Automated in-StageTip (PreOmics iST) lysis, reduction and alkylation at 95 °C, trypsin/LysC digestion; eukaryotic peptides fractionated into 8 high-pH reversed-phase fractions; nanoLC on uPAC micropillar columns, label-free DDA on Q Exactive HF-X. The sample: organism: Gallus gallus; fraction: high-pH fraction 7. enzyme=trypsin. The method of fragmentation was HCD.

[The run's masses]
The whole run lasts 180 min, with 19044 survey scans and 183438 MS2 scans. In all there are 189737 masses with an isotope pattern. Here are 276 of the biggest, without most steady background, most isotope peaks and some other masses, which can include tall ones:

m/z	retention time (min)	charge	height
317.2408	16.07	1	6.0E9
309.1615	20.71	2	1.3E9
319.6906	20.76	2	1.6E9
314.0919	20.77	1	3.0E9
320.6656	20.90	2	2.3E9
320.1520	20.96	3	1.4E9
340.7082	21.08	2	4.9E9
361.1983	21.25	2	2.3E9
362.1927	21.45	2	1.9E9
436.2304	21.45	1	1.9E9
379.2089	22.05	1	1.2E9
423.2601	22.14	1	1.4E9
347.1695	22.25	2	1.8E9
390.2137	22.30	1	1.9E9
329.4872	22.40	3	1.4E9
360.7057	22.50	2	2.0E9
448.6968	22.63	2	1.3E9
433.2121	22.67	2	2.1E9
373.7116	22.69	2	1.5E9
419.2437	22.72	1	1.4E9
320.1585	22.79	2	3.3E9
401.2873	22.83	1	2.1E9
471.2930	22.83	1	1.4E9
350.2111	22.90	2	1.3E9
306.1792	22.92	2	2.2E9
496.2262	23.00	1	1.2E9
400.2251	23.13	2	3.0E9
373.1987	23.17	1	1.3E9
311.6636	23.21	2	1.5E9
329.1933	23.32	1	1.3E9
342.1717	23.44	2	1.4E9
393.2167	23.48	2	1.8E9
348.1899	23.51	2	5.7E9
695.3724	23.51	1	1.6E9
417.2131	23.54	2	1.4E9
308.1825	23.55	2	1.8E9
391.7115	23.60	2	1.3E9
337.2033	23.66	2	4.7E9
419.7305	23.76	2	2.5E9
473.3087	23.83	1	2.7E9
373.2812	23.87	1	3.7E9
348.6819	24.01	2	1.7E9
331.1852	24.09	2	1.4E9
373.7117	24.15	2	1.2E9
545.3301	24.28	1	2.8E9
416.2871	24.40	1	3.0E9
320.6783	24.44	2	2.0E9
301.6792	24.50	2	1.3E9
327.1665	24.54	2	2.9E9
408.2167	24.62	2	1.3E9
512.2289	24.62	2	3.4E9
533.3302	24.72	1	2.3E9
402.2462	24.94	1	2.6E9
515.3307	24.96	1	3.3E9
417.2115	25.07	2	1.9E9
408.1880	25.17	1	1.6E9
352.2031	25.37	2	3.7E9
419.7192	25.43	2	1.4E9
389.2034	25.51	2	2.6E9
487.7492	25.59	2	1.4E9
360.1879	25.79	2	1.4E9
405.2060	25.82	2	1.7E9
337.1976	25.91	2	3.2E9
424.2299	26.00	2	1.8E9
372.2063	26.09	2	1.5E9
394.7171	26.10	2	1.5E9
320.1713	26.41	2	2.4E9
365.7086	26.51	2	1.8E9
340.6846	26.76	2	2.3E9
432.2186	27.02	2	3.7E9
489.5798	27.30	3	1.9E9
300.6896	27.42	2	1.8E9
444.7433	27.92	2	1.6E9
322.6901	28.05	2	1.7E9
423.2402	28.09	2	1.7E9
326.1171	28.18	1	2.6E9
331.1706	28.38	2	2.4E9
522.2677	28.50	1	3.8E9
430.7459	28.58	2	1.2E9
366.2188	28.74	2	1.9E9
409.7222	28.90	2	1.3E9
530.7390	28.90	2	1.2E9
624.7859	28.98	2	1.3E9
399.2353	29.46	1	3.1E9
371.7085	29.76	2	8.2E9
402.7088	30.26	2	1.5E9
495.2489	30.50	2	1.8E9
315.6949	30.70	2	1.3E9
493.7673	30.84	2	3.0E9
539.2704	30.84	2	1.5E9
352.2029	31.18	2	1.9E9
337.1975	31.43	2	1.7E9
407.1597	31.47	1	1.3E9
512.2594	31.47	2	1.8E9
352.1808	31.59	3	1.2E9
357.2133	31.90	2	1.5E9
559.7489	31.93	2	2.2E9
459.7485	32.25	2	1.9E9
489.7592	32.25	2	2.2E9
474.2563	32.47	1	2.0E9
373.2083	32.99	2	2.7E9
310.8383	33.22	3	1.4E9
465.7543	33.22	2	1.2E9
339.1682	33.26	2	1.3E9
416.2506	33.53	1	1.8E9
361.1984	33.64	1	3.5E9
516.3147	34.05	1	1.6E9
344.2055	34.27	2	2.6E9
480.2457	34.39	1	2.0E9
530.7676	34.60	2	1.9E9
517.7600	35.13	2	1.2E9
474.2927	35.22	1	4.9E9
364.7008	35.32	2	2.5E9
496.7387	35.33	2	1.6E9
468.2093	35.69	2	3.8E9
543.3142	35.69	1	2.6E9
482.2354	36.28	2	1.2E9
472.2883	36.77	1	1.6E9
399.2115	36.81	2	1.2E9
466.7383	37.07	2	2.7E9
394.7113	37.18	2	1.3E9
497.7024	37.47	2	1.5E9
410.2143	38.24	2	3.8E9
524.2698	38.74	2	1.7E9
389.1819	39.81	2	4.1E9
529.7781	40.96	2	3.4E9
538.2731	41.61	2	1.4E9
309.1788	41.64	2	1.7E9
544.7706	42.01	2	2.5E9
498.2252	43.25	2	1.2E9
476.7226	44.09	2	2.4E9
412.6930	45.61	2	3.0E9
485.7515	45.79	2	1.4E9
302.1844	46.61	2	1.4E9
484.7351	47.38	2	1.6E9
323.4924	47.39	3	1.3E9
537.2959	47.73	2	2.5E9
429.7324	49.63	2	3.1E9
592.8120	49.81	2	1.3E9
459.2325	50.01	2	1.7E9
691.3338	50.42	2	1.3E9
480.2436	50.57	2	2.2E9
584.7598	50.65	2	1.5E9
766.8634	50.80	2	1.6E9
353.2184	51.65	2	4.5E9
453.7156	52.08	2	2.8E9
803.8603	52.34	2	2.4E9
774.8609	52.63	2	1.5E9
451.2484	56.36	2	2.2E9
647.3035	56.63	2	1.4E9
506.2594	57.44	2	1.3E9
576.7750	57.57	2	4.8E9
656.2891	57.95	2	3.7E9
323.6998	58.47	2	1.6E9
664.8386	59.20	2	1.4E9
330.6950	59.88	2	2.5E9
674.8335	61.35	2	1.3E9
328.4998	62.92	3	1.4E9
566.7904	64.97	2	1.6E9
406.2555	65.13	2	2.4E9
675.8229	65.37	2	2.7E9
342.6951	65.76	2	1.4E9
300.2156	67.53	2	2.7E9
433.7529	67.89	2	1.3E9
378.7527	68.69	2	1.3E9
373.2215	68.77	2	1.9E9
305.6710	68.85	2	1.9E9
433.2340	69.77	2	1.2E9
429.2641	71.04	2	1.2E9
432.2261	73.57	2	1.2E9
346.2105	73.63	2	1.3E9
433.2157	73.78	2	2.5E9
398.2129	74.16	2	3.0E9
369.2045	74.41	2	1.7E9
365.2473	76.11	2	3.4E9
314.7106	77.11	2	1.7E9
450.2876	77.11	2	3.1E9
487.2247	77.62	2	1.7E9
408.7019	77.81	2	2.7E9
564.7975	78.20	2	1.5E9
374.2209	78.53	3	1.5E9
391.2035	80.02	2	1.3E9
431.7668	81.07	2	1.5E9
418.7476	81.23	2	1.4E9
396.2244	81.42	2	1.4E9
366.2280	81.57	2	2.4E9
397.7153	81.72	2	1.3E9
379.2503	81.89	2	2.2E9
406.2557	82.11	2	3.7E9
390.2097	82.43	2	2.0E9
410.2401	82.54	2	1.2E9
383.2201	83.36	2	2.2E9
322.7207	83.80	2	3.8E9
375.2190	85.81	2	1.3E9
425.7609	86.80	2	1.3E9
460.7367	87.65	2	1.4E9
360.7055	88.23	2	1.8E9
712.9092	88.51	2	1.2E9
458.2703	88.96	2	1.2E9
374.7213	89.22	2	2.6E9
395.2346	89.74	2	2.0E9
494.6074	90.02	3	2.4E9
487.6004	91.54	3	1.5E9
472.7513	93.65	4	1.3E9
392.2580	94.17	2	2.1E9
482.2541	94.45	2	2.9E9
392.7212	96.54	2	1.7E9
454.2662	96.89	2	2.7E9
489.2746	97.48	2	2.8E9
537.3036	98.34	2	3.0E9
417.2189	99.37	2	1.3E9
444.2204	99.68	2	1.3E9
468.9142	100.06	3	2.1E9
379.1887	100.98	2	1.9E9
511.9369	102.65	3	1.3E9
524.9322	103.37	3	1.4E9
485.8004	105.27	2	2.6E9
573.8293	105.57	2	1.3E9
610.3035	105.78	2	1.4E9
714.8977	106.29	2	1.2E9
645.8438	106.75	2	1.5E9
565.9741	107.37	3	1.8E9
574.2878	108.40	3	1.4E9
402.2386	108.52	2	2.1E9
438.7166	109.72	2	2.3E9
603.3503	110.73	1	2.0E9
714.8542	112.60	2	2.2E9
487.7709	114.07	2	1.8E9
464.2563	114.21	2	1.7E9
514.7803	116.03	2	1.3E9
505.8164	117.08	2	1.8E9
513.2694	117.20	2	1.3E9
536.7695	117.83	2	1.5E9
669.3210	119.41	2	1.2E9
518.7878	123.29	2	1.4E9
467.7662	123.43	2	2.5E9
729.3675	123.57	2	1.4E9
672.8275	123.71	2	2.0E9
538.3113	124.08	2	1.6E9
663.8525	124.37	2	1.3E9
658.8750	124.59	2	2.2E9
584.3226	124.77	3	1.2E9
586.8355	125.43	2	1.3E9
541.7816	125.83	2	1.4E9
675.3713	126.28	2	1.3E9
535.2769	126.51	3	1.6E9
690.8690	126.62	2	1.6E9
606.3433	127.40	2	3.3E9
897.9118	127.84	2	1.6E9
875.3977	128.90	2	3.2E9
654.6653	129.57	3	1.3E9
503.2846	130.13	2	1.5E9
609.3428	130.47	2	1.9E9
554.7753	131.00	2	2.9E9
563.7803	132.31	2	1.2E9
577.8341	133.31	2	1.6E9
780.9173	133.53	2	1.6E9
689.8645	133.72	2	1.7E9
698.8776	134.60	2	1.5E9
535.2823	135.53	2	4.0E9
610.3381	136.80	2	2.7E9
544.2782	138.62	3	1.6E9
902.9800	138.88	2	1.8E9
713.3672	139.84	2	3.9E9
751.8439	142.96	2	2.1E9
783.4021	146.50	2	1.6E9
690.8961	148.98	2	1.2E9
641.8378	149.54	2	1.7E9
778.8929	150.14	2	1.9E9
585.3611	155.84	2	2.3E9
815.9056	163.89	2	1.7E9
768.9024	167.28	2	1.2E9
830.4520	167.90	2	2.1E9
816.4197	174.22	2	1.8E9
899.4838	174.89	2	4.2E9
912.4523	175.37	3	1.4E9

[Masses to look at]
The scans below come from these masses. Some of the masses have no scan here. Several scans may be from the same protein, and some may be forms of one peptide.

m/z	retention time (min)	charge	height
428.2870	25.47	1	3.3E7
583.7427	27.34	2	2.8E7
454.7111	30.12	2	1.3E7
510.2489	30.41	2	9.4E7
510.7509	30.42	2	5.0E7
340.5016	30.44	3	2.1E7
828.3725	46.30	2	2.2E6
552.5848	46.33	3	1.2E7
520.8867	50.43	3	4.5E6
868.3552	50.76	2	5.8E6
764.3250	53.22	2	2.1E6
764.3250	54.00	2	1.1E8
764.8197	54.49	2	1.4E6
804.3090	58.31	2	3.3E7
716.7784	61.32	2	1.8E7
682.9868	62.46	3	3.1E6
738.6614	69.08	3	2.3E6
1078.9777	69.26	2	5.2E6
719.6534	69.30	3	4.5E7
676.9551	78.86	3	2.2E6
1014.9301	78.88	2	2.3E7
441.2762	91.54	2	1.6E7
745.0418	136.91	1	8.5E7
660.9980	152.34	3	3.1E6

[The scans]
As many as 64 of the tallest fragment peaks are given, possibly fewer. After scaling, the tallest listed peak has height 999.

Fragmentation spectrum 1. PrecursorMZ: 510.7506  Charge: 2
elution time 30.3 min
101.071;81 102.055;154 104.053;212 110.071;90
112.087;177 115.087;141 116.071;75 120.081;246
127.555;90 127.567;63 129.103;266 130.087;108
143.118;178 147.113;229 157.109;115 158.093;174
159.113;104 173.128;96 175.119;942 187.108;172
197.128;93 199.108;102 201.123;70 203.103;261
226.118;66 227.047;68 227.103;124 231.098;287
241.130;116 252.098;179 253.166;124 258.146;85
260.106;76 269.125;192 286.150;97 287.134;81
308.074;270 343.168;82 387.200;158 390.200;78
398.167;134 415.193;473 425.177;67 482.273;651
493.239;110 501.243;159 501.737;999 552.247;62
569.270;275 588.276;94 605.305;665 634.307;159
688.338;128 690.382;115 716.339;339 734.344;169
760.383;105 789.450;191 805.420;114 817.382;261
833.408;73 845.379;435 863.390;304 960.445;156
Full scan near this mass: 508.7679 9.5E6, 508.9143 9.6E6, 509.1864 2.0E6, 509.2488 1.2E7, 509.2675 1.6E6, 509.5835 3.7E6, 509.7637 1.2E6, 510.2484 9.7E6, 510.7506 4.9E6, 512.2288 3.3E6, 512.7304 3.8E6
Sequences that fit: {"REEPGFER at M+1": 0.99}
Protein: SAFB-like transcription modulator (SLTM, A0A8V0ZSL6)
Ion assignments:
immonium E 102.055
immonium R-NH3 112.087
immonium F 120.081
y1-H2O 157.109
y1-NH3 158.093
y1 175.119
int. EP-CO 199.108
int. EP 227.103
b2-NH3 269.125
b2 286.150
y2-NH3 287.134
a3 387.200
b3-NH3 398.167
b3 415.193
precursor-H2O(2+) 501.243
precursor-NH3(2+) 501.737
b5-NH3 552.247
b5 569.270
y5-NH3 588.276
y5 605.305
a6 688.338
b6 716.339
y6 734.344
a7 817.382
b7 845.379
y7 863.390

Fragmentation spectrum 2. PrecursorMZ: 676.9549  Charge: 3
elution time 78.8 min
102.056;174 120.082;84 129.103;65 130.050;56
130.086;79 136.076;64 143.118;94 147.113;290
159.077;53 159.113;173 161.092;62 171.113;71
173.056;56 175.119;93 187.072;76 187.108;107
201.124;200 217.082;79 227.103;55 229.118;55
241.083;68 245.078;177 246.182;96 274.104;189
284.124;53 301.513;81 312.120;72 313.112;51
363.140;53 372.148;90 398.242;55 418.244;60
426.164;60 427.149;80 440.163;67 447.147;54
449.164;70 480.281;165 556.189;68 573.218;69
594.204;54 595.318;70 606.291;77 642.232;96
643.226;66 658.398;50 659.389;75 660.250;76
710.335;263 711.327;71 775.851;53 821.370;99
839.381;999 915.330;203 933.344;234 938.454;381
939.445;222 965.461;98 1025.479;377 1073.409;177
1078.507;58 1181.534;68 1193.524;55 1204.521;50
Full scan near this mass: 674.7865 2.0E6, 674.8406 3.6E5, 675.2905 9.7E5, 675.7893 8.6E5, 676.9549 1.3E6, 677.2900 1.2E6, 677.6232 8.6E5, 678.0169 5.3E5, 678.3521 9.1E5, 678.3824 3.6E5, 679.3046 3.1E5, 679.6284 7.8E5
Sequences that fit: {"QEADESTGDASVEDDSFVK": 0.99}
Protein: SAFB-like transcription modulator (SLTM, A0A8V0ZSL6)
Ion assignments:
immonium E 102.056
immonium F 120.082
y1-H2O 129.103
y1-NH3 130.086
y1 147.113
int. TG 159.077
int. SV-CO 159.113
int. GD 173.056
int. AD 187.072
int. SV 187.108
int. VE-CO 201.124
int. ES 217.082
int. VE 229.118
b2-NH3 241.083
int. DE 245.078
y2 246.182
int. TGD 274.104
b3-NH3 312.120
b4-H2O 426.164
b4-NH3 427.149
y4 480.281
b5-NH3 556.189
b5 573.218
y5 595.318
b6-H2O 642.232
b6-NH3 643.226
b6 660.250
y6 710.335
y7-H2O 821.370
y7 839.381
b9-H2O 915.330
b9 933.344
y8 938.454
y9 1025.479
b11-H2O 1073.409
y10-H2O 1078.507
y11-H2O 1193.524

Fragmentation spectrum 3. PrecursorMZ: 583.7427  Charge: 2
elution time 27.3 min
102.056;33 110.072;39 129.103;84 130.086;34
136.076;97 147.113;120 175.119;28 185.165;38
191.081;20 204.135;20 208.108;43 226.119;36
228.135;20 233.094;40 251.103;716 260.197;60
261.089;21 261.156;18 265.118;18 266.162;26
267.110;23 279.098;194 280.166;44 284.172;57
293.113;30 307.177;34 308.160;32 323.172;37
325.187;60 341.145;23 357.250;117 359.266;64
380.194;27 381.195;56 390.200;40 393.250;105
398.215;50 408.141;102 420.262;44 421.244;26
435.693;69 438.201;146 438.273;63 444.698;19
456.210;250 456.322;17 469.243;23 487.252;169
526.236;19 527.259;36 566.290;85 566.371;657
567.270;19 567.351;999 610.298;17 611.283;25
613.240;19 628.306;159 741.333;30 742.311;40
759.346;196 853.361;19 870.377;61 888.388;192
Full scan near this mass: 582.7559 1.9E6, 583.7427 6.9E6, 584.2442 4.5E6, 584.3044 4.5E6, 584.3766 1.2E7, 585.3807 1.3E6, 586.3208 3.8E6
Sequences that fit: {"DYEMTENHK": 0.99}
Protein: SAFB-like transcription modulator (SLTM, A0A8V0ZSL6)
Ion assignments:
immonium E 102.056
immonium H 110.072
y1-H2O 129.103
y1-NH3 130.086
immonium Y 136.076
y1 147.113
a2 251.103
b2-H2O 261.089
y2-H2O 266.162
b2 279.098
y2 284.172
y3 398.215
b3 408.141
y7-H2O(2+) 435.693
y7(2+) 444.698
y4 527.259
y5-H2O 610.298
y5-NH3 611.283
y5 628.306
y6-H2O 741.333
y6 759.346
y7-H2O 870.377
y7 888.388

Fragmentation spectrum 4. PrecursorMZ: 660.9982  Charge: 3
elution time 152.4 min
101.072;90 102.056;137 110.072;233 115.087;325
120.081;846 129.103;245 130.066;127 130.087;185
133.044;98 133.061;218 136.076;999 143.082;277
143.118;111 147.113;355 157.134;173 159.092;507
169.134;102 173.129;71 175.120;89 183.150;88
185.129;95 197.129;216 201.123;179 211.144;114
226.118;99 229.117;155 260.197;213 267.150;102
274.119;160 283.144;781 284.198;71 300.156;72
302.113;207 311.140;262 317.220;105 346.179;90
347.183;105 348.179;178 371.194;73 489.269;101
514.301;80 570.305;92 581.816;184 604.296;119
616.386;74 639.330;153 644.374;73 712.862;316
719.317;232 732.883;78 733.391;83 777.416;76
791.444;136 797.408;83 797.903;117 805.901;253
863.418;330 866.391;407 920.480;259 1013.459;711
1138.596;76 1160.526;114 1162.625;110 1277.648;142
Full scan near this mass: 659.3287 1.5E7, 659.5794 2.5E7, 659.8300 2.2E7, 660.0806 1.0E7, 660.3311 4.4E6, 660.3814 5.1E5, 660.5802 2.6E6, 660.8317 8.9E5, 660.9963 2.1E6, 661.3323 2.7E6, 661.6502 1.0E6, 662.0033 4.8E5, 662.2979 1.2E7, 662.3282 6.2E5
Sequences that fit: {"AAIDWFDGK[+57.0215]EFNGNVIK": 0.75, "none of these": 0.25}
Protein: TATA-box binding protein associated factor 15 (TAF15, E1BT66), if the peptide is right
Ion assignments:
immonium E 102.056
a2 115.087
immonium F 120.081
y1-H2O 129.103
y1-NH3 130.087
b2 143.082
y1 147.113
immonium W 159.092
y2 260.197
int. AID 300.156
b4 371.194
y10(2+) 581.816
y11(2+) 639.330
y6 644.374
y12(2+) 712.862
y7 791.444
y13(2+) 805.901
y14(2+) 863.418
y8 920.480
y10 1162.625
y11 1277.648

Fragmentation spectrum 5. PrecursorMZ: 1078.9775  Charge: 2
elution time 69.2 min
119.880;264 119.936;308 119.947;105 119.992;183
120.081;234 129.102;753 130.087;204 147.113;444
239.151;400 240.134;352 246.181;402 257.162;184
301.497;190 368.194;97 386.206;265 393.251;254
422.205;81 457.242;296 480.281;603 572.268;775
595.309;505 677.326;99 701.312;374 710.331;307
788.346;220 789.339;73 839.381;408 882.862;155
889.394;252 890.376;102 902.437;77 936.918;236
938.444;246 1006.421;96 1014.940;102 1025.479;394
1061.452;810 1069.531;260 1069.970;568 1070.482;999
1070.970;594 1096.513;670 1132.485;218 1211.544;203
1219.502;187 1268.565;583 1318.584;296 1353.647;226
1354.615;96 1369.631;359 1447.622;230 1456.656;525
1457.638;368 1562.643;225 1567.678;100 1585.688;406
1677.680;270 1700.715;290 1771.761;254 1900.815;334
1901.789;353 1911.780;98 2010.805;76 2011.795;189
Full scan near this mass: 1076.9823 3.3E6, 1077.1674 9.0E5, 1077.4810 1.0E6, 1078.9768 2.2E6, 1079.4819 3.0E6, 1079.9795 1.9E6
Against scan 2, this peptide measures about 128.10 Da heavier. Shared peaks include scan 2's y1, y2, y4, y5, y6, y7, y8 and y9. Shifted by that mass: that scan's b5 to 701.312 (b6 here), b6 to 788.346 (b7 here), b9 to 1061.452 (b10 here).
Sequences that fit: {"KQEADESTGDASVEDDSFVK": 0.99}
Protein: SAFB-like transcription modulator (SLTM, A0A8V0ZSL6)
Ion assignments:
immonium F 120.081
y1-H2O 129.102
y1-NH3 130.087
y1 147.113
b2-H2O 239.151
b2-NH3 240.134
y2 246.181
b2 257.162
b3-H2O 368.194
b3 386.206
y3 393.251
b4 457.242
y4 480.281
b5 572.268
y5 595.309
b6 701.312
y6 710.331
b7 788.346
y7 839.381
b17(2+) 882.862
b8 889.394
y8 938.444
y19-NH3(2+) 1006.421
y19(2+) 1014.940
y9 1025.479
b10 1061.452
precursor-H2O(2+) 1069.970
precursor-NH3(2+) 1070.482
y10 1096.513
b11 1132.485
y11 1211.544
b12 1219.502
y12 1268.565
b13 1318.584
y13 1369.631
b14 1447.622
y14 1456.656
b15 1562.643
y15-H2O 1567.678
y15 1585.688
b16 1677.680
y16 1700.715
y17 1771.761
y18 1900.815
b18 1911.780

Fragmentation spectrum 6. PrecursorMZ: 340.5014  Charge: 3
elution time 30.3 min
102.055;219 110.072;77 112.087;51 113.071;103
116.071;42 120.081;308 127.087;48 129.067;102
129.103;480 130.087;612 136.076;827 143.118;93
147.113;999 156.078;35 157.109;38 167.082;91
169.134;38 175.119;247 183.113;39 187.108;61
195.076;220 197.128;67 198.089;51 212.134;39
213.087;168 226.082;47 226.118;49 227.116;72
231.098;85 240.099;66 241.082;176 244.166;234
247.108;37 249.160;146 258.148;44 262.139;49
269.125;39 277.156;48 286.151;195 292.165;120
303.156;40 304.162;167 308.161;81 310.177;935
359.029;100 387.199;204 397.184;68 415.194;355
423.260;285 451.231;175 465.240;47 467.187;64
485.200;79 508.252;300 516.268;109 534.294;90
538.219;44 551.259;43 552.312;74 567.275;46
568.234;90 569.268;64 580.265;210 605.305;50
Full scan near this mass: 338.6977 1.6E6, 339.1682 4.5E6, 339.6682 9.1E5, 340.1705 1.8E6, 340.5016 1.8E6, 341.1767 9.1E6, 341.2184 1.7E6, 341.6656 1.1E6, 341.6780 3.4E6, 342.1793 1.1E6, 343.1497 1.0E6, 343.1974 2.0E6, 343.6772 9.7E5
Sequences that fit: {"REEPGFER": 0.99}
Protein: SAFB-like transcription modulator (SLTM, A0A8V0ZSL6)
Ion assignments:
immonium E 102.055
immonium R-NH3 112.087
immonium F 120.081
y1-H2O 157.109
y1 175.119
y3(2+) 226.118
b2-NH3 269.125
b2 286.151
y5(2+) 303.156
y2 304.162
a3 387.199
b3-H2O 397.184
b3 415.194
y3 451.231
y4 508.252
b5-H2O 551.259
b5 569.268
y5 605.305

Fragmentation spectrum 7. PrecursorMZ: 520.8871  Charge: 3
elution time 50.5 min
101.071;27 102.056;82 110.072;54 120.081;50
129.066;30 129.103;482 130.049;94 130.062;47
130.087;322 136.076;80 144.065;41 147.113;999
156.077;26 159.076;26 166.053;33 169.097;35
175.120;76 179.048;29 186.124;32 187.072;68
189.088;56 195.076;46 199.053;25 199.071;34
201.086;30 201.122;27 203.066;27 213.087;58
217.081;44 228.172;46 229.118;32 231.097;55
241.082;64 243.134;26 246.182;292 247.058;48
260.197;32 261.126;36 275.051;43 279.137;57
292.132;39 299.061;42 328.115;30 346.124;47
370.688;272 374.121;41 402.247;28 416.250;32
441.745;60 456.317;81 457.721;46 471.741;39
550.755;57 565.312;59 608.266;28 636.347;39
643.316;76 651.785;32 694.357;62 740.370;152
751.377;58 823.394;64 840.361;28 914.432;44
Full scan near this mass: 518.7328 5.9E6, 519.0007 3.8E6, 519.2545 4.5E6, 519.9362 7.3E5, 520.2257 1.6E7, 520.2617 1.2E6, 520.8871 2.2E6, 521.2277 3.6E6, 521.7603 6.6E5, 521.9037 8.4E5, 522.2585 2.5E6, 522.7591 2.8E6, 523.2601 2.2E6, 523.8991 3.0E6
Sequences that fit: {"EESDGEYDEFGRK": 0.99}
Protein: Zinc finger Ran-binding domain-containing protein 2 (ZRANB2, Q5ZLX5)
Ion assignments:
a1 102.056
immonium F 120.081
y1-H2O 129.103
y1-NH3 130.087
immonium Y 136.076
y1 147.113
a2 231.097
b2-H2O 241.082
b3-H2O 328.115
b3 346.124
y7(2+) 457.721
y9(2+) 550.755
y10(2+) 608.266
y5 636.347
y11(2+) 651.785
y6 751.377
y7 914.432

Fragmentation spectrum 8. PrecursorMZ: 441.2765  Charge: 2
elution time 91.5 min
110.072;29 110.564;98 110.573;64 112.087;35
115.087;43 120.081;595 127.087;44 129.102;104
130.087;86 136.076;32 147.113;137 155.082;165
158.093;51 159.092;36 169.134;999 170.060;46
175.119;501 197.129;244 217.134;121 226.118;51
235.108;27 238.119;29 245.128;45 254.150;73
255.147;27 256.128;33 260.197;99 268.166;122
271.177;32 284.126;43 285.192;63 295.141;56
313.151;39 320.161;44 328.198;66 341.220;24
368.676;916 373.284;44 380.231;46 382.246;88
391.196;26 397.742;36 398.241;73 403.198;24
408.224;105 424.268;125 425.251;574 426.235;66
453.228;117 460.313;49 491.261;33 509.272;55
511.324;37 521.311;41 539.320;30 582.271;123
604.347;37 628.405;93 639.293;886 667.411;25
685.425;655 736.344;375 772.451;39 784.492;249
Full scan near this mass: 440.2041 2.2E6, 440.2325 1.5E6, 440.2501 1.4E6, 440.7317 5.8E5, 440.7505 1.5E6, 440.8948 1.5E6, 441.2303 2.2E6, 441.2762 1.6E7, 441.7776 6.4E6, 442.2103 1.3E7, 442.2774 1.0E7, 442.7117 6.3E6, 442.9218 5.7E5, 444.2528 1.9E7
Sequences that fit: {"PVGPASILK": 0.99}
Protein: Zinc finger Ran-binding domain-containing protein 2 (ZRANB2, Q5ZLX5)
Ion assignments:
y1-H2O 129.102
y1-NH3 130.087
y1 147.113
a2 169.134
b2 197.129
int. GPA 226.118
int. PAS-H2O 238.119
b3 254.150
int. PAS 256.128
y2 260.197
int. GPAS 313.151
y3 373.284
y4 460.313
b6-H2O 491.261
b6 509.272
b7-H2O 604.347
y6 628.405
y7-H2O 667.411
y7 685.425
y8 784.492

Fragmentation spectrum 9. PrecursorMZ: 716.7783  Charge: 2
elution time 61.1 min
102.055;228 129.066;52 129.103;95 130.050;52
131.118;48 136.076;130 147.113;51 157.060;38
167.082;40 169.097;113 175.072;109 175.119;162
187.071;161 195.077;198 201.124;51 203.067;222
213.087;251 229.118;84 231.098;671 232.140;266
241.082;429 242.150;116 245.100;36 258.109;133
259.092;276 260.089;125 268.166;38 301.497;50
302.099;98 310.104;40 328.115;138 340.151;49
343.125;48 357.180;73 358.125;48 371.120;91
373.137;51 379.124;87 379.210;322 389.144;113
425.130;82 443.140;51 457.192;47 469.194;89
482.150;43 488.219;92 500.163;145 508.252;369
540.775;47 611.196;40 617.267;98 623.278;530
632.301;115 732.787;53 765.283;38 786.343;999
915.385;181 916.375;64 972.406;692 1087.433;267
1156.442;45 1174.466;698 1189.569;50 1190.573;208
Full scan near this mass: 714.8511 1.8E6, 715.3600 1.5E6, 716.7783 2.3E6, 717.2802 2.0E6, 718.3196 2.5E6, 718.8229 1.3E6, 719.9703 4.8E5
Relative to scan 7, the neutral mass is about 128.10 Da lighter. Shifted by that mass: that scan's y5 to 508.252 (y4 here), y6 to 623.278 (y5 here), y7 to 786.343 (y6 here).
Sequences that fit: {"EESDGEYDEFGR": 0.99}
Protein: Zinc finger Ran-binding domain-containing protein 2 (ZRANB2, Q5ZLX5)
Ion assignments:
a1 102.055
immonium Y 136.076
int. SD-CO 175.072
y1 175.119
int. GE 187.071
int. SD 203.067
a2 231.098
y2 232.140
b2-H2O 241.082
b2 259.092
int. SDG 260.089
int. DGE 302.099
b3-H2O 328.115
y3 379.210
b4-H2O 443.140
b5-H2O 500.163
y4 508.252
y5 623.278
y6 786.343
y7 915.385
y8 972.406
y9 1087.433
y10 1174.466

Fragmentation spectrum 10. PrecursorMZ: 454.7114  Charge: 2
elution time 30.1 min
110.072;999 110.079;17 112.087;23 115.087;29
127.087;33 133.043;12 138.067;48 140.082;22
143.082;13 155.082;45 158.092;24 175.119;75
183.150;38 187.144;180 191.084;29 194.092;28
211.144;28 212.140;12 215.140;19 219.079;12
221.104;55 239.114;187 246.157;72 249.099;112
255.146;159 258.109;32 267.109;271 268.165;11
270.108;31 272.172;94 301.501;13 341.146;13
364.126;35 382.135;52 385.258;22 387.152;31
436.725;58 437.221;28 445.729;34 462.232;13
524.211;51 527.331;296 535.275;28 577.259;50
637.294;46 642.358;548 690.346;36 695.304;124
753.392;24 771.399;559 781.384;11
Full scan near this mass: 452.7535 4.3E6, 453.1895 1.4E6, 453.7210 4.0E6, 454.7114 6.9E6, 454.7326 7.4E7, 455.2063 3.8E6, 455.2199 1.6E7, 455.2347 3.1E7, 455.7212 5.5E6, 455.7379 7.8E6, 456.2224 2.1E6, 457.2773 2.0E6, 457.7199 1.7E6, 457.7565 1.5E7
Sequences that fit: {"M[+15.9949]ALDTDAR": 0.80, "none of these": 0.20}
Protein: SAFB-like transcription modulator (SLTM, A0A8V0ZSL6), if the peptide is right
Ion assignments:
immonium R-NH3 112.087
b2-CH4SO 155.082
y1-NH3 158.092
y1 175.119
a2 191.084
b2 219.079
y2 246.157
b3-CH4SO 268.165
y4 462.232
y5 577.259
y6 690.346

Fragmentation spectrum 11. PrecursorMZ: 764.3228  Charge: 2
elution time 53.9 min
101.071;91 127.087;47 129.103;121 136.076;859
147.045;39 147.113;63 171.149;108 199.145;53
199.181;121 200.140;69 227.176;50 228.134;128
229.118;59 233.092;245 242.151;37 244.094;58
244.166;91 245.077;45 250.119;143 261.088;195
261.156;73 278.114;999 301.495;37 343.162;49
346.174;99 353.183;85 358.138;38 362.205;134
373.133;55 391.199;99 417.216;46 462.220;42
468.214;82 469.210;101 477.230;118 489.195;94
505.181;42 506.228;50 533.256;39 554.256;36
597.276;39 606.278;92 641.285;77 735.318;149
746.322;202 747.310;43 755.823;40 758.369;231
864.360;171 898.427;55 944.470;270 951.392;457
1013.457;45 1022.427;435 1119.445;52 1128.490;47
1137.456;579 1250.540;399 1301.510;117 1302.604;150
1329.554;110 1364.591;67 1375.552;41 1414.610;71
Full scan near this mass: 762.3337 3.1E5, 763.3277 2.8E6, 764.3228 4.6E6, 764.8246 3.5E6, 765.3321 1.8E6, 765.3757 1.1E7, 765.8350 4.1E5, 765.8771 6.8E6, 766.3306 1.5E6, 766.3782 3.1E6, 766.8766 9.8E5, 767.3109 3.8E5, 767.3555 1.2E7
Sequences that fit: {"YNLDASEEEDTNK": 0.99}
Protein: Zinc finger Ran-binding domain-containing protein 2 (ZRANB2, Q5ZLX5)
Ion assignments:
y1-H2O 129.103
immonium Y 136.076
y1 147.113
int. NL-CO 200.140
int. NL 228.134
int. LD 229.118
int. ED 245.077
a2 250.119
b2-NH3 261.088
y2 261.156
b2 278.114
int. NLD 343.162
y3 362.205
b3 391.199
y4 477.230
b4-NH3 489.195
b4 506.228
y5 606.278
y6 735.318
y7 864.360
y8 951.392
y9 1022.427
y10-H2O 1119.445
y10 1137.456
y11 1250.540
y12 1364.591
Apparently also in the isolation window: VVSNDDGSISYESR, 2+, precursor 764.35. Ions: b2 199.145, y4 554.256, y8 898.427, y9 1013.457, y10 1128.490, y12 1329.554

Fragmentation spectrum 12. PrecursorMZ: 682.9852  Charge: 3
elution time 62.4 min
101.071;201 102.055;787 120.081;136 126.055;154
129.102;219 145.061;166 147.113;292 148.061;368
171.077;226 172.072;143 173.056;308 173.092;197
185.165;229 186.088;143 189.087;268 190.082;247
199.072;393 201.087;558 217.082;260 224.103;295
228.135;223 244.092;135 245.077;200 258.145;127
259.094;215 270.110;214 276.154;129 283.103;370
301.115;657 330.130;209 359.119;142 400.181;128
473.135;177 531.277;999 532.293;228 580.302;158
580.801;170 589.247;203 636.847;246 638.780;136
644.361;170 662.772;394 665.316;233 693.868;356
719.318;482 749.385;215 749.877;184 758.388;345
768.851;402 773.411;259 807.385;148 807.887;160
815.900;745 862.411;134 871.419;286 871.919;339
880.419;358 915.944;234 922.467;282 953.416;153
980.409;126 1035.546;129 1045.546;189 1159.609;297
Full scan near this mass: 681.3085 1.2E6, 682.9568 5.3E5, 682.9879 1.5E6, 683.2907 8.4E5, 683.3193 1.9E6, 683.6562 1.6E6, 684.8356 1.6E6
Sequences that fit: {"ESAEDENLNSK[+57.0215]ELPSAEK": 0.70, "none of these": 0.30}
Protein: SAFB-like transcription modulator (SLTM, A0A8V0ZSL6), if the peptide is right
Ion assignments:
a1 102.055
y1-H2O 129.102
y1 147.113
int. AE-CO 173.092
a2 189.087
b2-H2O 199.072
int. AE 201.087
b2 217.082
int. NL 228.135
int. EN 244.092
int. ED 245.077
y2-H2O 258.145
b3-H2O 270.110
y2 276.154
int. DEN 359.119
y5 531.277
y10(2+) 580.302
y10(2+) 13C 580.801
y11(2+) 636.847
y6 644.361
y12(2+) 693.868
y13-H2O(2+) 749.385
y13-NH3(2+) 749.877
y13(2+) 758.388
y7 773.411
y14-NH3(2+) 807.385
y14-NH3(2+) 13C 807.887
y14(2+) 815.900
y15-H2O(2+) 871.419
y15-NH3(2+) 871.919
y15(2+) 880.419
y16(2+) 915.944
y9 1045.546
y10 1159.609

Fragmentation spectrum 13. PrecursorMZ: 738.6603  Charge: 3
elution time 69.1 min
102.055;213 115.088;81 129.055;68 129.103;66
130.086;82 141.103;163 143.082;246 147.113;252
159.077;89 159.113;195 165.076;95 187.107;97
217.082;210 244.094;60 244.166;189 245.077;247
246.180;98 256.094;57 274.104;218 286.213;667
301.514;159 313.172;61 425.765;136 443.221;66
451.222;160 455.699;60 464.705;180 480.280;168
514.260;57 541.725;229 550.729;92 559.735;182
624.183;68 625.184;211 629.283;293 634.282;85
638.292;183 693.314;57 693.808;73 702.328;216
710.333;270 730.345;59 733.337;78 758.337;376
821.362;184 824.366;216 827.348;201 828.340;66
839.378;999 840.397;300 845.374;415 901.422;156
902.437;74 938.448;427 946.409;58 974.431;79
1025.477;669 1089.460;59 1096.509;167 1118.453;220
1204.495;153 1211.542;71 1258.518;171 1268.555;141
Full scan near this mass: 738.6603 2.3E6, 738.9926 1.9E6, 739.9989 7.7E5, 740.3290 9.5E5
Sequences that fit: {"[+57.0215]-KQEADESTGDASVEDDSFVK": 0.35, "K[+57.0215]QEADESTGDASVEDDSFVK": 0.30, "KQE[+57.0215]ADESTGDASVEDDSFVK": 0.10, "none of these": 0.25}
Protein: SAFB-like transcription modulator (SLTM, A0A8V0ZSL6), if the peptide is right
Ion assignments for the first candidate:
immonium E 102.055
y1-H2O 129.103
y1-NH3 130.086
y1 147.113
int. TG 159.077
int. SV-CO 159.113
int. SV 187.107
int. ES 217.082
int. GDA 244.094
int. DE 245.077
y2 246.180
int. TGD-H2O 256.094
int. TGD 274.104
b3 443.221
b8-H2O(2+) 464.705
y4 480.280
b4 514.260
b10-H2O(2+) 550.729
b10(2+) 559.735
b5 629.283
y6-NH3 693.314
y6 710.333
b6 758.337
y7-H2O 821.362
b7-H2O 827.348
b7-NH3 828.340
y7 839.378
b7 845.374
y8 938.448
b8 946.409
y9 1025.477
y10 1096.509
b10 1118.453
y11 1211.542
b12-H2O 1258.518
y12 1268.555

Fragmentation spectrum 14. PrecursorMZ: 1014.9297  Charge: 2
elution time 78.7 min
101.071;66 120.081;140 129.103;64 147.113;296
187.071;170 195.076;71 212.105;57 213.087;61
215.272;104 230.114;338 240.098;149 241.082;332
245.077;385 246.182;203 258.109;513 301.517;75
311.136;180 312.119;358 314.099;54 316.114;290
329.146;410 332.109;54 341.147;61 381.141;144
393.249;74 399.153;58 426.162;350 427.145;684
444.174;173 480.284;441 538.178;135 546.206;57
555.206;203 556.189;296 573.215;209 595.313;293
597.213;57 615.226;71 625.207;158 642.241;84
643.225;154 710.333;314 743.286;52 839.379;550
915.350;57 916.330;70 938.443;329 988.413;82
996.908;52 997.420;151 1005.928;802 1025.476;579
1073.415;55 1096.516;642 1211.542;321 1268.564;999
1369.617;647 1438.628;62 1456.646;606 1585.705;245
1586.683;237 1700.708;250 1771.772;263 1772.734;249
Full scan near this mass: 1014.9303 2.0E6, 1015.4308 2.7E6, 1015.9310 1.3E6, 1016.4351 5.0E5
Same neutral mass as scan 2, in a different charge state and at about the same time. Recurring here: scan 2's y1, y2, y4, y5, y6, y7, y8 and y9.
Sequences that fit: {"QEADESTGDASVEDDSFVK": 0.99}
Protein: SAFB-like transcription modulator (SLTM, A0A8V0ZSL6)
Ion assignments:
a1 101.071
immonium F 120.081
y1-H2O 129.103
y1 147.113
int. AD 187.071
a2 230.114
b2-H2O 240.098
b2-NH3 241.082
int. DE 245.077
y2 246.182
b2 258.109
b3-H2O 311.136
b3-NH3 312.119
int. DES-H2O 314.099
int. EAD 316.114
b3 329.146
int. DES 332.109
y3 393.249
b4-H2O 426.162
b4-NH3 427.145
b4 444.174
y4 480.284
b5-H2O 555.206
b5-NH3 556.189
b5 573.215
y5 595.313
b6-H2O 642.241
b6-NH3 643.225
y6 710.333
b7-H2O 743.286
y7 839.379
b9-H2O 915.350
b9-NH3 916.330
y8 938.443
precursor-H2O(2+) 1005.928
y9 1025.476
b11-H2O 1073.415
y10 1096.516
y11 1211.542
y12 1268.564
y13 1369.617
y14-H2O 1438.628
y14 1456.646
y15 1585.705
y16 1700.708
y17 1771.772

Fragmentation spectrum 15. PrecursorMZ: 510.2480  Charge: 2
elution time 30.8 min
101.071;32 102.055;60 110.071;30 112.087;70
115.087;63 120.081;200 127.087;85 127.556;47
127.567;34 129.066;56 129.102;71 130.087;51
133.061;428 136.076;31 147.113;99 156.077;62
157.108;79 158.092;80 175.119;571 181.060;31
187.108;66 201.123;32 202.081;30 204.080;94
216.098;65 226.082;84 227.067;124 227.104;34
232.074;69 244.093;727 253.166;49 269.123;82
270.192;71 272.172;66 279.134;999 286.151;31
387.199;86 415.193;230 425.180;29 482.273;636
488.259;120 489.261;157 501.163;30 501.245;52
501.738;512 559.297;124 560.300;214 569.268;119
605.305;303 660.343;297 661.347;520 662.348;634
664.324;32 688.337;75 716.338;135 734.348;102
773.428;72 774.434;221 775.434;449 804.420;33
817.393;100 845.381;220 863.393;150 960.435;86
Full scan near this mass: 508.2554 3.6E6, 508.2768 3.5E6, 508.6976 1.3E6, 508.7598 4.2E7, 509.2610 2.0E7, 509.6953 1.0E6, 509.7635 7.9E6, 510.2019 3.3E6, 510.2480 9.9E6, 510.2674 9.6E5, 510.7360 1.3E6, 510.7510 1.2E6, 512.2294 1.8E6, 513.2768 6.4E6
Same neutral mass as scan 6, in a different charge state and at about the same time. The peaks in common include scan 6's b2, b3, b5, y1 and y5.
Sequences that fit: {"REEPGFER": 0.99}
Protein: SAFB-like transcription modulator (SLTM, A0A8V0ZSL6)
Ion assignments:
immonium E 102.055
immonium R-NH3 112.087
immonium F 120.081
y1-H2O 157.108
y1-NH3 158.092
y1 175.119
b2-NH3 269.123
b2 286.151
a3 387.199
b3 415.193
precursor-H2O(2+) 501.245
precursor-NH3(2+) 501.738
b5 569.268
y5 605.305
b6 716.338
y6 734.348
b7 845.381
y7 863.393

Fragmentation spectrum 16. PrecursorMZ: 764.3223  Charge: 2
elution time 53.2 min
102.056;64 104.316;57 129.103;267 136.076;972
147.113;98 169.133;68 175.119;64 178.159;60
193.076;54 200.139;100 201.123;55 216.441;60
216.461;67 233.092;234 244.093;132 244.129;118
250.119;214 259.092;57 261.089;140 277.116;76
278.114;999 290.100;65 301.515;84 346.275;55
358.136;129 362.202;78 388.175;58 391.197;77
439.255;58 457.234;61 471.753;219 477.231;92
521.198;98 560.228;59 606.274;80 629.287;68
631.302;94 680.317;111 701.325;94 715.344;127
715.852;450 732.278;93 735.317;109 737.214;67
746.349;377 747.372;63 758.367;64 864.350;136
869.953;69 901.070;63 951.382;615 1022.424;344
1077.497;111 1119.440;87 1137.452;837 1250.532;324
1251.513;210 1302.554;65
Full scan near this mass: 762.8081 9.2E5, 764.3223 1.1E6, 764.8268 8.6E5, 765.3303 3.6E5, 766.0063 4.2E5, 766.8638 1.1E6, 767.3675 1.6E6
Same precursor as scan 11. Recurring here: that scan's y4, y5, y6, y7, y8, y9, y10 and y11.
Sequences that fit: {"YNLDASEEEDTNK": 0.99}
Protein: Zinc finger Ran-binding domain-containing protein 2 (ZRANB2, Q5ZLX5)
Ion assignments:
immonium E 102.056
y1-H2O 129.103
immonium Y 136.076
y1 147.113
y2-NH3 244.129
a2 250.119
int. EE 259.092
b2-NH3 261.089
b2 278.114
y3 362.202
b3 391.197
y4 477.231
b5-NH3 560.228
y5 606.274
y6 735.317
y7 864.350
y8 951.382
y9 1022.424
y10-H2O 1119.440
y10 1137.452
y11 1250.532

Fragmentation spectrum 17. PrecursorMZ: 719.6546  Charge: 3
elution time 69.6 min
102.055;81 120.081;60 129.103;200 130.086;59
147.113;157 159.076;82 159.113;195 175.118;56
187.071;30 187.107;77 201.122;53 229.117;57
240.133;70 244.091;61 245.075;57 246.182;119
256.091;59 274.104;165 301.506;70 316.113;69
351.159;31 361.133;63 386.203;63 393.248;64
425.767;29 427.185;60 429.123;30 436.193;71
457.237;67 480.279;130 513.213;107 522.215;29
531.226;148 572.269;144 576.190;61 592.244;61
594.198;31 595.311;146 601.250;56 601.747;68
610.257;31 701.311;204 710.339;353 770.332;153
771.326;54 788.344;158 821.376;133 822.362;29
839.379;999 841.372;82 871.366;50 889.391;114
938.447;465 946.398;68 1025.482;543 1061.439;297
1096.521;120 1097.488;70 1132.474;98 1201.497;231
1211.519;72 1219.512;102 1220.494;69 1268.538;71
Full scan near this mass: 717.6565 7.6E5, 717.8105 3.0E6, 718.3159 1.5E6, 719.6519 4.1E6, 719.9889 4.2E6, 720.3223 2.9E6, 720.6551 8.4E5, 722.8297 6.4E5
The same neutral mass as scan 5, in a different charge state and at about the same time. Shared peaks include that scan's y3, y4, y5, y6, y7, y8, y9 and y10.
Sequences that fit: {"KQEADESTGDASVEDDSFVK": 0.99}
Protein: SAFB-like transcription modulator (SLTM, A0A8V0ZSL6)
Ion assignments:
immonium E 102.055
b2-H2O(2+) 120.081
y1-H2O 129.103
y1-NH3 130.086
y1 147.113
int. TG 159.076
int. SV-CO 159.113
int. AD 187.071
int. SV 187.107
int. VE-CO 201.122
int. VE 229.117
b2-NH3 240.133
int. GDA 244.091
int. DE 245.075
y2 246.182
int. TGD-H2O 256.091
int. TGD 274.104
int. EAD 316.113
b6(2+) 351.159
int. STGD 361.133
b3 386.203
y3 393.248
b8-H2O(2+) 436.193
b4 457.237
y4 480.279
b10-H2O(2+) 522.215
b10(2+) 531.226
b5 572.269
y5 595.311
b12-H2O(2+) 601.250
b12-NH3(2+) 601.747
b12(2+) 610.257
b6 701.311
y6 710.339
b7-H2O 770.332
b7-NH3 771.326
b7 788.344
y7-H2O 821.376
y7-NH3 822.362
y7 839.379
b8 889.391
y8 938.447
y9 1025.482
b10 1061.439
y10 1096.521
b11 1132.474
b12-H2O 1201.497
b12 1219.512

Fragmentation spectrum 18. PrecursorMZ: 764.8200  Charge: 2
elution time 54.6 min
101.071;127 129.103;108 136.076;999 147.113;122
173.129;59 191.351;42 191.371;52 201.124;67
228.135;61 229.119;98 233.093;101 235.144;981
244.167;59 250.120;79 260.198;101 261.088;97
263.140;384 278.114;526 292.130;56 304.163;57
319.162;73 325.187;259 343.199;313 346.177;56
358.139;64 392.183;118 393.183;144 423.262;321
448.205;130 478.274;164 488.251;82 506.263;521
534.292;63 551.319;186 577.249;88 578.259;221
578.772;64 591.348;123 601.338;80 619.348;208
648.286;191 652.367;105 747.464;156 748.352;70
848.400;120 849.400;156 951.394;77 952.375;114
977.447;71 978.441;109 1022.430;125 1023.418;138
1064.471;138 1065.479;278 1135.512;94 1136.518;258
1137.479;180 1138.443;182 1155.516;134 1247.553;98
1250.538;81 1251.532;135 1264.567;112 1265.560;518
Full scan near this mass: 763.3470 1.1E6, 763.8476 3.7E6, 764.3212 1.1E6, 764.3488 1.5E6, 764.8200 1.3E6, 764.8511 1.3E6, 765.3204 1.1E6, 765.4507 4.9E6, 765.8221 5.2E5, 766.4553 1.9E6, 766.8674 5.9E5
Against scan 11, this peptide measures about 0.99 Da heavier. The peaks in common include scan 11's b2 and y1. Moved by the same mass: that scan's y8 to 952.375, y9 to 1023.418, y10 to 1138.443, y11 to 1251.532.
Sequences that fit: {"YNLDASEEEDTN[+0.9840]K": 0.75, "none of these": 0.25}
Protein: Zinc finger Ran-binding domain-containing protein 2 (ZRANB2, Q5ZLX5), if the peptide is right
Ion assignments:
y1-H2O 129.103
immonium Y 136.076
y1 147.113
a2 250.120
b2-NH3 261.088
b2 278.114
y8 952.375
y9 1023.418
y10 1138.443
y11 1251.532

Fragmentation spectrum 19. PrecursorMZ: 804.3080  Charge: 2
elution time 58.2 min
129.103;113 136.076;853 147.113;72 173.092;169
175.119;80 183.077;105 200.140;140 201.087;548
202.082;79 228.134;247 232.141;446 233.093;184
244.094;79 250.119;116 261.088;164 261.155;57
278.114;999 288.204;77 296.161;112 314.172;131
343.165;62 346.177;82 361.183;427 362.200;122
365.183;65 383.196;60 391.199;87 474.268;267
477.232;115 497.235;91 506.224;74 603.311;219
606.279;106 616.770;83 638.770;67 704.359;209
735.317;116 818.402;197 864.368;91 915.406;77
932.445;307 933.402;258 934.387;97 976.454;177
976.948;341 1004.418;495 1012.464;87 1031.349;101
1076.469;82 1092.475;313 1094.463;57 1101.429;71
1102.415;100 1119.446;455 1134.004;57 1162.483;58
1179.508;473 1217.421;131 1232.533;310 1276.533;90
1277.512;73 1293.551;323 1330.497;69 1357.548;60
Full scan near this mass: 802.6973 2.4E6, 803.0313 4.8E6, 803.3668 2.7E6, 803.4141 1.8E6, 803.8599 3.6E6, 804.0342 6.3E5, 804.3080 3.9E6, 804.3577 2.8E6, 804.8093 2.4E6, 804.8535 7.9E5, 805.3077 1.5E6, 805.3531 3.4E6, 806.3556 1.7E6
Compared with scan 11, the neutral mass is about 79.97 Da heavier. The peaks in common include that scan's b4, y1, y2, y3, y4, y5, y6 and y7. Moved by the same mass: scan 11's y8 to 1031.349, y10 to 1217.421, y11 to 1330.497.
Sequences that fit: {"YNLDAS[+79.9663]EEEDTNK": 0.98}
Protein: Zinc finger Ran-binding domain-containing protein 2 (ZRANB2, Q5ZLX5)
Ion assignments:
y1-H2O 129.103
immonium Y 136.076
y1 147.113
a2 250.119
b2-NH3 261.088
y2 261.155
b2 278.114
y3 362.200
b3 391.199
y4 477.232
b4 506.224
y5 606.279
y11-H3PO4(2+) 616.770
y6 735.317
y7 864.368
y9-H3PO4 1004.418
y8 1031.349
y10-H3PO4 1119.446
y10 1217.421
y11-H3PO4 1232.533
y11 1330.497

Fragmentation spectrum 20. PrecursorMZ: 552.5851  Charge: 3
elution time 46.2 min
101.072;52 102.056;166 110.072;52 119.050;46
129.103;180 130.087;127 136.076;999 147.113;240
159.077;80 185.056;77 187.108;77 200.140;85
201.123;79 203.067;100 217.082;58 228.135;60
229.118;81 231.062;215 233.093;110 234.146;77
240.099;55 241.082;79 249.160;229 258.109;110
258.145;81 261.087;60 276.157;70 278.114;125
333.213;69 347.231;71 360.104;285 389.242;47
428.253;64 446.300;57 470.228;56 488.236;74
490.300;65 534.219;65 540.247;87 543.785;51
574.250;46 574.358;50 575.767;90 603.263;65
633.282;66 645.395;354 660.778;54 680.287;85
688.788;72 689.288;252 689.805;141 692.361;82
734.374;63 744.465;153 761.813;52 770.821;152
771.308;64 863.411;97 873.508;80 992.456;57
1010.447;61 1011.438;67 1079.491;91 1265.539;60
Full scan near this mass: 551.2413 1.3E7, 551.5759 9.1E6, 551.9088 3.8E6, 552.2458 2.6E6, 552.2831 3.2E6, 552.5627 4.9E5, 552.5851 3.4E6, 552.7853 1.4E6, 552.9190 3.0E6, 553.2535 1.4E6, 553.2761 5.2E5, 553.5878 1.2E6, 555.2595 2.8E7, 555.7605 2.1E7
Against scan 11, the neutral mass is about 128.10 Da heavier. The peaks in common include scan 11's b2 and y1. Moved by the same mass: scan 11's y3 to 490.300 (y4 here), y5 to 734.374 (y6 here), y6 to 863.411 (y7 here), y7 to 992.456 (y8 here), y8 to 1079.491 (y9 here).
Sequences that fit: {"YNLDASEEEDTNKK": 0.99}
Protein: Zinc finger Ran-binding domain-containing protein 2 (ZRANB2, Q5ZLX5)
Ion assignments:
immonium E 102.056
y1-H2O 129.103
y1-NH3 130.087
immonium Y 136.076
y1 147.113
b2-NH3 261.087
b2 278.114
y4 490.300
y9(2+) 540.247
y10(2+) 575.767
y11(2+) 633.282
y6 734.374
y7 863.411
y8 992.456
y9 1079.491
y11 1265.539

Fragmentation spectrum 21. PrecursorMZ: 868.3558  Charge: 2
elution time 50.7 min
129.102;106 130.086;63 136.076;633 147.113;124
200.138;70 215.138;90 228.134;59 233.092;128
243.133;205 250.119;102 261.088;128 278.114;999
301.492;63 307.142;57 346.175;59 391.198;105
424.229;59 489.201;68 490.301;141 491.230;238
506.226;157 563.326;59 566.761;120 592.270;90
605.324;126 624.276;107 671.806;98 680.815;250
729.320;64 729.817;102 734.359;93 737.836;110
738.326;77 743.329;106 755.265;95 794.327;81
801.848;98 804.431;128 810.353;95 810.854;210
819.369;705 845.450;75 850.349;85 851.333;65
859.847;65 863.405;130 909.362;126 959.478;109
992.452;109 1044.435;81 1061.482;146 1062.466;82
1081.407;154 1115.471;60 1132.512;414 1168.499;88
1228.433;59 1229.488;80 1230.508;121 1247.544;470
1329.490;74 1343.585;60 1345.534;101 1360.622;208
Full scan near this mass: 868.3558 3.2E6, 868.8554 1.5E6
Compared with scan 20, the neutral mass is about 79.96 Da heavier. Recurring here: that scan's b2, y1, y4, y6, y7 and y8.
Sequences that fit: {"YNLDAS[+79.9663]EEEDTNKK": 0.99}
Protein: Zinc finger Ran-binding domain-containing protein 2 (ZRANB2, Q5ZLX5)
Ion assignments:
y1-H2O 129.102
y1-NH3 130.086
immonium Y 136.076
y1 147.113
int. NL-CO 200.138
int. NL 228.134
a2 250.119
b2-NH3 261.088
b2 278.114
b3 391.198
b4-NH3 489.201
y4 490.301
b4 506.226
y10-H3PO4(2+) 566.761
y5 605.324
y11-H3PO4(2+) 624.276
y12-H3PO4(2+) 680.815
y12(2+) 729.817
y6 734.359
y13-H3PO4(2+) 737.836
precursor-H3PO4(2+) 819.369
precursor-NH3(2+) 859.847
y7 863.405
y8 992.452
y9-H3PO4 1061.482
y10-H3PO4 1132.512
y10 1230.508
y11-H3PO4 1247.544
y11 1345.534
y12-H3PO4 1360.622

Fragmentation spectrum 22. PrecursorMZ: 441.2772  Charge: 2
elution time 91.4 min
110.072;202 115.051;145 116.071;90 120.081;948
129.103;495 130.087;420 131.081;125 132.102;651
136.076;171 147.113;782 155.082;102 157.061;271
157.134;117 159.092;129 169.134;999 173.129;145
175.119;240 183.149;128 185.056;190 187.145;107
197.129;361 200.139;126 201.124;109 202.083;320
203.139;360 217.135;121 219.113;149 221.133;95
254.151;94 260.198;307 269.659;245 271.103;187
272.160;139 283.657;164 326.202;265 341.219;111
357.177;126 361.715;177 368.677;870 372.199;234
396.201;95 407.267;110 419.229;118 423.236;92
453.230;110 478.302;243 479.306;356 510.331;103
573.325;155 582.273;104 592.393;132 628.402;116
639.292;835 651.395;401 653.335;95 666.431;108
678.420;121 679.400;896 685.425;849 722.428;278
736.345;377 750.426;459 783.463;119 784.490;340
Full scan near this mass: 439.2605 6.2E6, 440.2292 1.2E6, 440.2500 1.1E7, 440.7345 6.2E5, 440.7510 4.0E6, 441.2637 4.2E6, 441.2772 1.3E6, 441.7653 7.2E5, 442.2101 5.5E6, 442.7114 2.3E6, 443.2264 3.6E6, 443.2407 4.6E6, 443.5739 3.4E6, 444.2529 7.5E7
Same precursor as scan 8 and at about the same time. Recurring here: that scan's b2, b3, y1, y2, y6, y7 and y8.
Sequences that fit: {"PVGPASILK": 0.99}
Protein: Zinc finger Ran-binding domain-containing protein 2 (ZRANB2, Q5ZLX5)
Ion assignments:
y1-H2O 129.103
y1-NH3 130.087
y1 147.113
a2 169.134
b2 197.129
b3 254.151
y2 260.198
int. ASI 272.160
y6 628.402
y7 685.425
y8 784.490

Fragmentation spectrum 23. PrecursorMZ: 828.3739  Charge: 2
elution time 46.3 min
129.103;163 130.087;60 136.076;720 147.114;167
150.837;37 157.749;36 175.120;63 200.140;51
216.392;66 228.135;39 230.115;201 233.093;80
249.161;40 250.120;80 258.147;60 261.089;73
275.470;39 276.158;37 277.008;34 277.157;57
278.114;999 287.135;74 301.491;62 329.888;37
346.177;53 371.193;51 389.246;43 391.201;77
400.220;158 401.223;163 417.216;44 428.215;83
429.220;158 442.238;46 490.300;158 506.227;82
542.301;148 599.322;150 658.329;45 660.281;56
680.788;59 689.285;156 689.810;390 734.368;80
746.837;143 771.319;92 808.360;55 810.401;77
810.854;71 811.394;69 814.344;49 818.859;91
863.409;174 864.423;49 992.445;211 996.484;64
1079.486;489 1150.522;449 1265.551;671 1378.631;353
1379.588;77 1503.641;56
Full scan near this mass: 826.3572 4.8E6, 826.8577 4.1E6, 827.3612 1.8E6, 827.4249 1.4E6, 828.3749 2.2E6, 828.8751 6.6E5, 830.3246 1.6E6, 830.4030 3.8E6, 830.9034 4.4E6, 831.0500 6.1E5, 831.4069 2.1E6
The same neutral mass as scan 20, at another charge and at about the same time. The peaks in common include that scan's b2, y1, y4, y6, y7, y8, y9 and y11.
Sequences that fit: {"YNLDASEEEDTNKK": 0.99}
Protein: Zinc finger Ran-binding domain-containing protein 2 (ZRANB2, Q5ZLX5)
Ion assignments:
y1-H2O 129.103
y1-NH3 130.087
immonium Y 136.076
y1 147.114
int. NL-CO 200.140
int. NL 228.135
a2 250.120
b2-NH3 261.089
b2 278.114
y3 389.246
b3 391.201
y4 490.300
b4 506.227
y12(2+) 689.810
y6 734.368
y13(2+) 746.837
y7 863.409
y8 992.445
y9 1079.486
y10 1150.522
y11 1265.551
y12 1378.631

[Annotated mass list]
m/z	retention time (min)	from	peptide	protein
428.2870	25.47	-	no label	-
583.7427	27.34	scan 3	DYEMTENHK	SLTM
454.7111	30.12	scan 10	M[+15.9949]ALDTDAR (uncertain)	SLTM, if the peptide is right
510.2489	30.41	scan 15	REEPGFER	SLTM
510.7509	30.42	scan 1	REEPGFER at M+1	SLTM
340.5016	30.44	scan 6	REEPGFER	SLTM
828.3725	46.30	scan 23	YNLDASEEEDTNKK	ZRANB2
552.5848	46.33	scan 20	YNLDASEEEDTNKK	ZRANB2
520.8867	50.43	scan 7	EESDGEYDEFGRK	ZRANB2
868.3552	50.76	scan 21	YNLDAS[+79.9663]EEEDTNKK	ZRANB2
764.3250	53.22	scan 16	YNLDASEEEDTNK	ZRANB2
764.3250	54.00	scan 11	YNLDASEEEDTNK	ZRANB2
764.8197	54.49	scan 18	YNLDASEEEDTN[+0.9840]K (uncertain)	ZRANB2, if the peptide is right
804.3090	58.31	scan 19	YNLDAS[+79.9663]EEEDTNK	ZRANB2
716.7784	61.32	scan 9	EESDGEYDEFGR	ZRANB2
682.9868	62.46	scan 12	ESAEDENLNSK[+57.0215]ELPSAEK (uncertain)	SLTM, if the peptide is right
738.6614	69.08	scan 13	[+57.0215]-KQEADESTGDASVEDDSFVK (only a guess)	SLTM, if the peptide is right
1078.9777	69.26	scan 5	KQEADESTGDASVEDDSFVK	SLTM
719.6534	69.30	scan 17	KQEADESTGDASVEDDSFVK	SLTM
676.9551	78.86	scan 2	QEADESTGDASVEDDSFVK	SLTM
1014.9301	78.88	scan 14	QEADESTGDASVEDDSFVK	SLTM
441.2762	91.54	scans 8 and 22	PVGPASILK	ZRANB2
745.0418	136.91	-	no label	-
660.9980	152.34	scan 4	AAIDWFDGK[+57.0215]EFNGNVIK (uncertain)	TAF15, if the peptide is right

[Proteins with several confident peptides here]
- Scans 1, 2, 3, 5, 6, 14, 15 and 17: 4 peptides of SAFB-like transcription modulator (SLTM, A0A8V0ZSL6). These scans cover residues 97-116, 303-311 and 815-822 of its 1036 residues. Scans 10, 12 and 13 may belong here too.
- Scans 7, 8, 9, 11, 16, 19, 20, 21, 22 and 23: 5 peptides of Zinc finger Ran-binding domain-containing protein 2 (ZRANB2, Q5ZLX5). These scans cover residues 118-130, 138-146 and 184-197 of its 334 residues. Scan 18 may belong here too.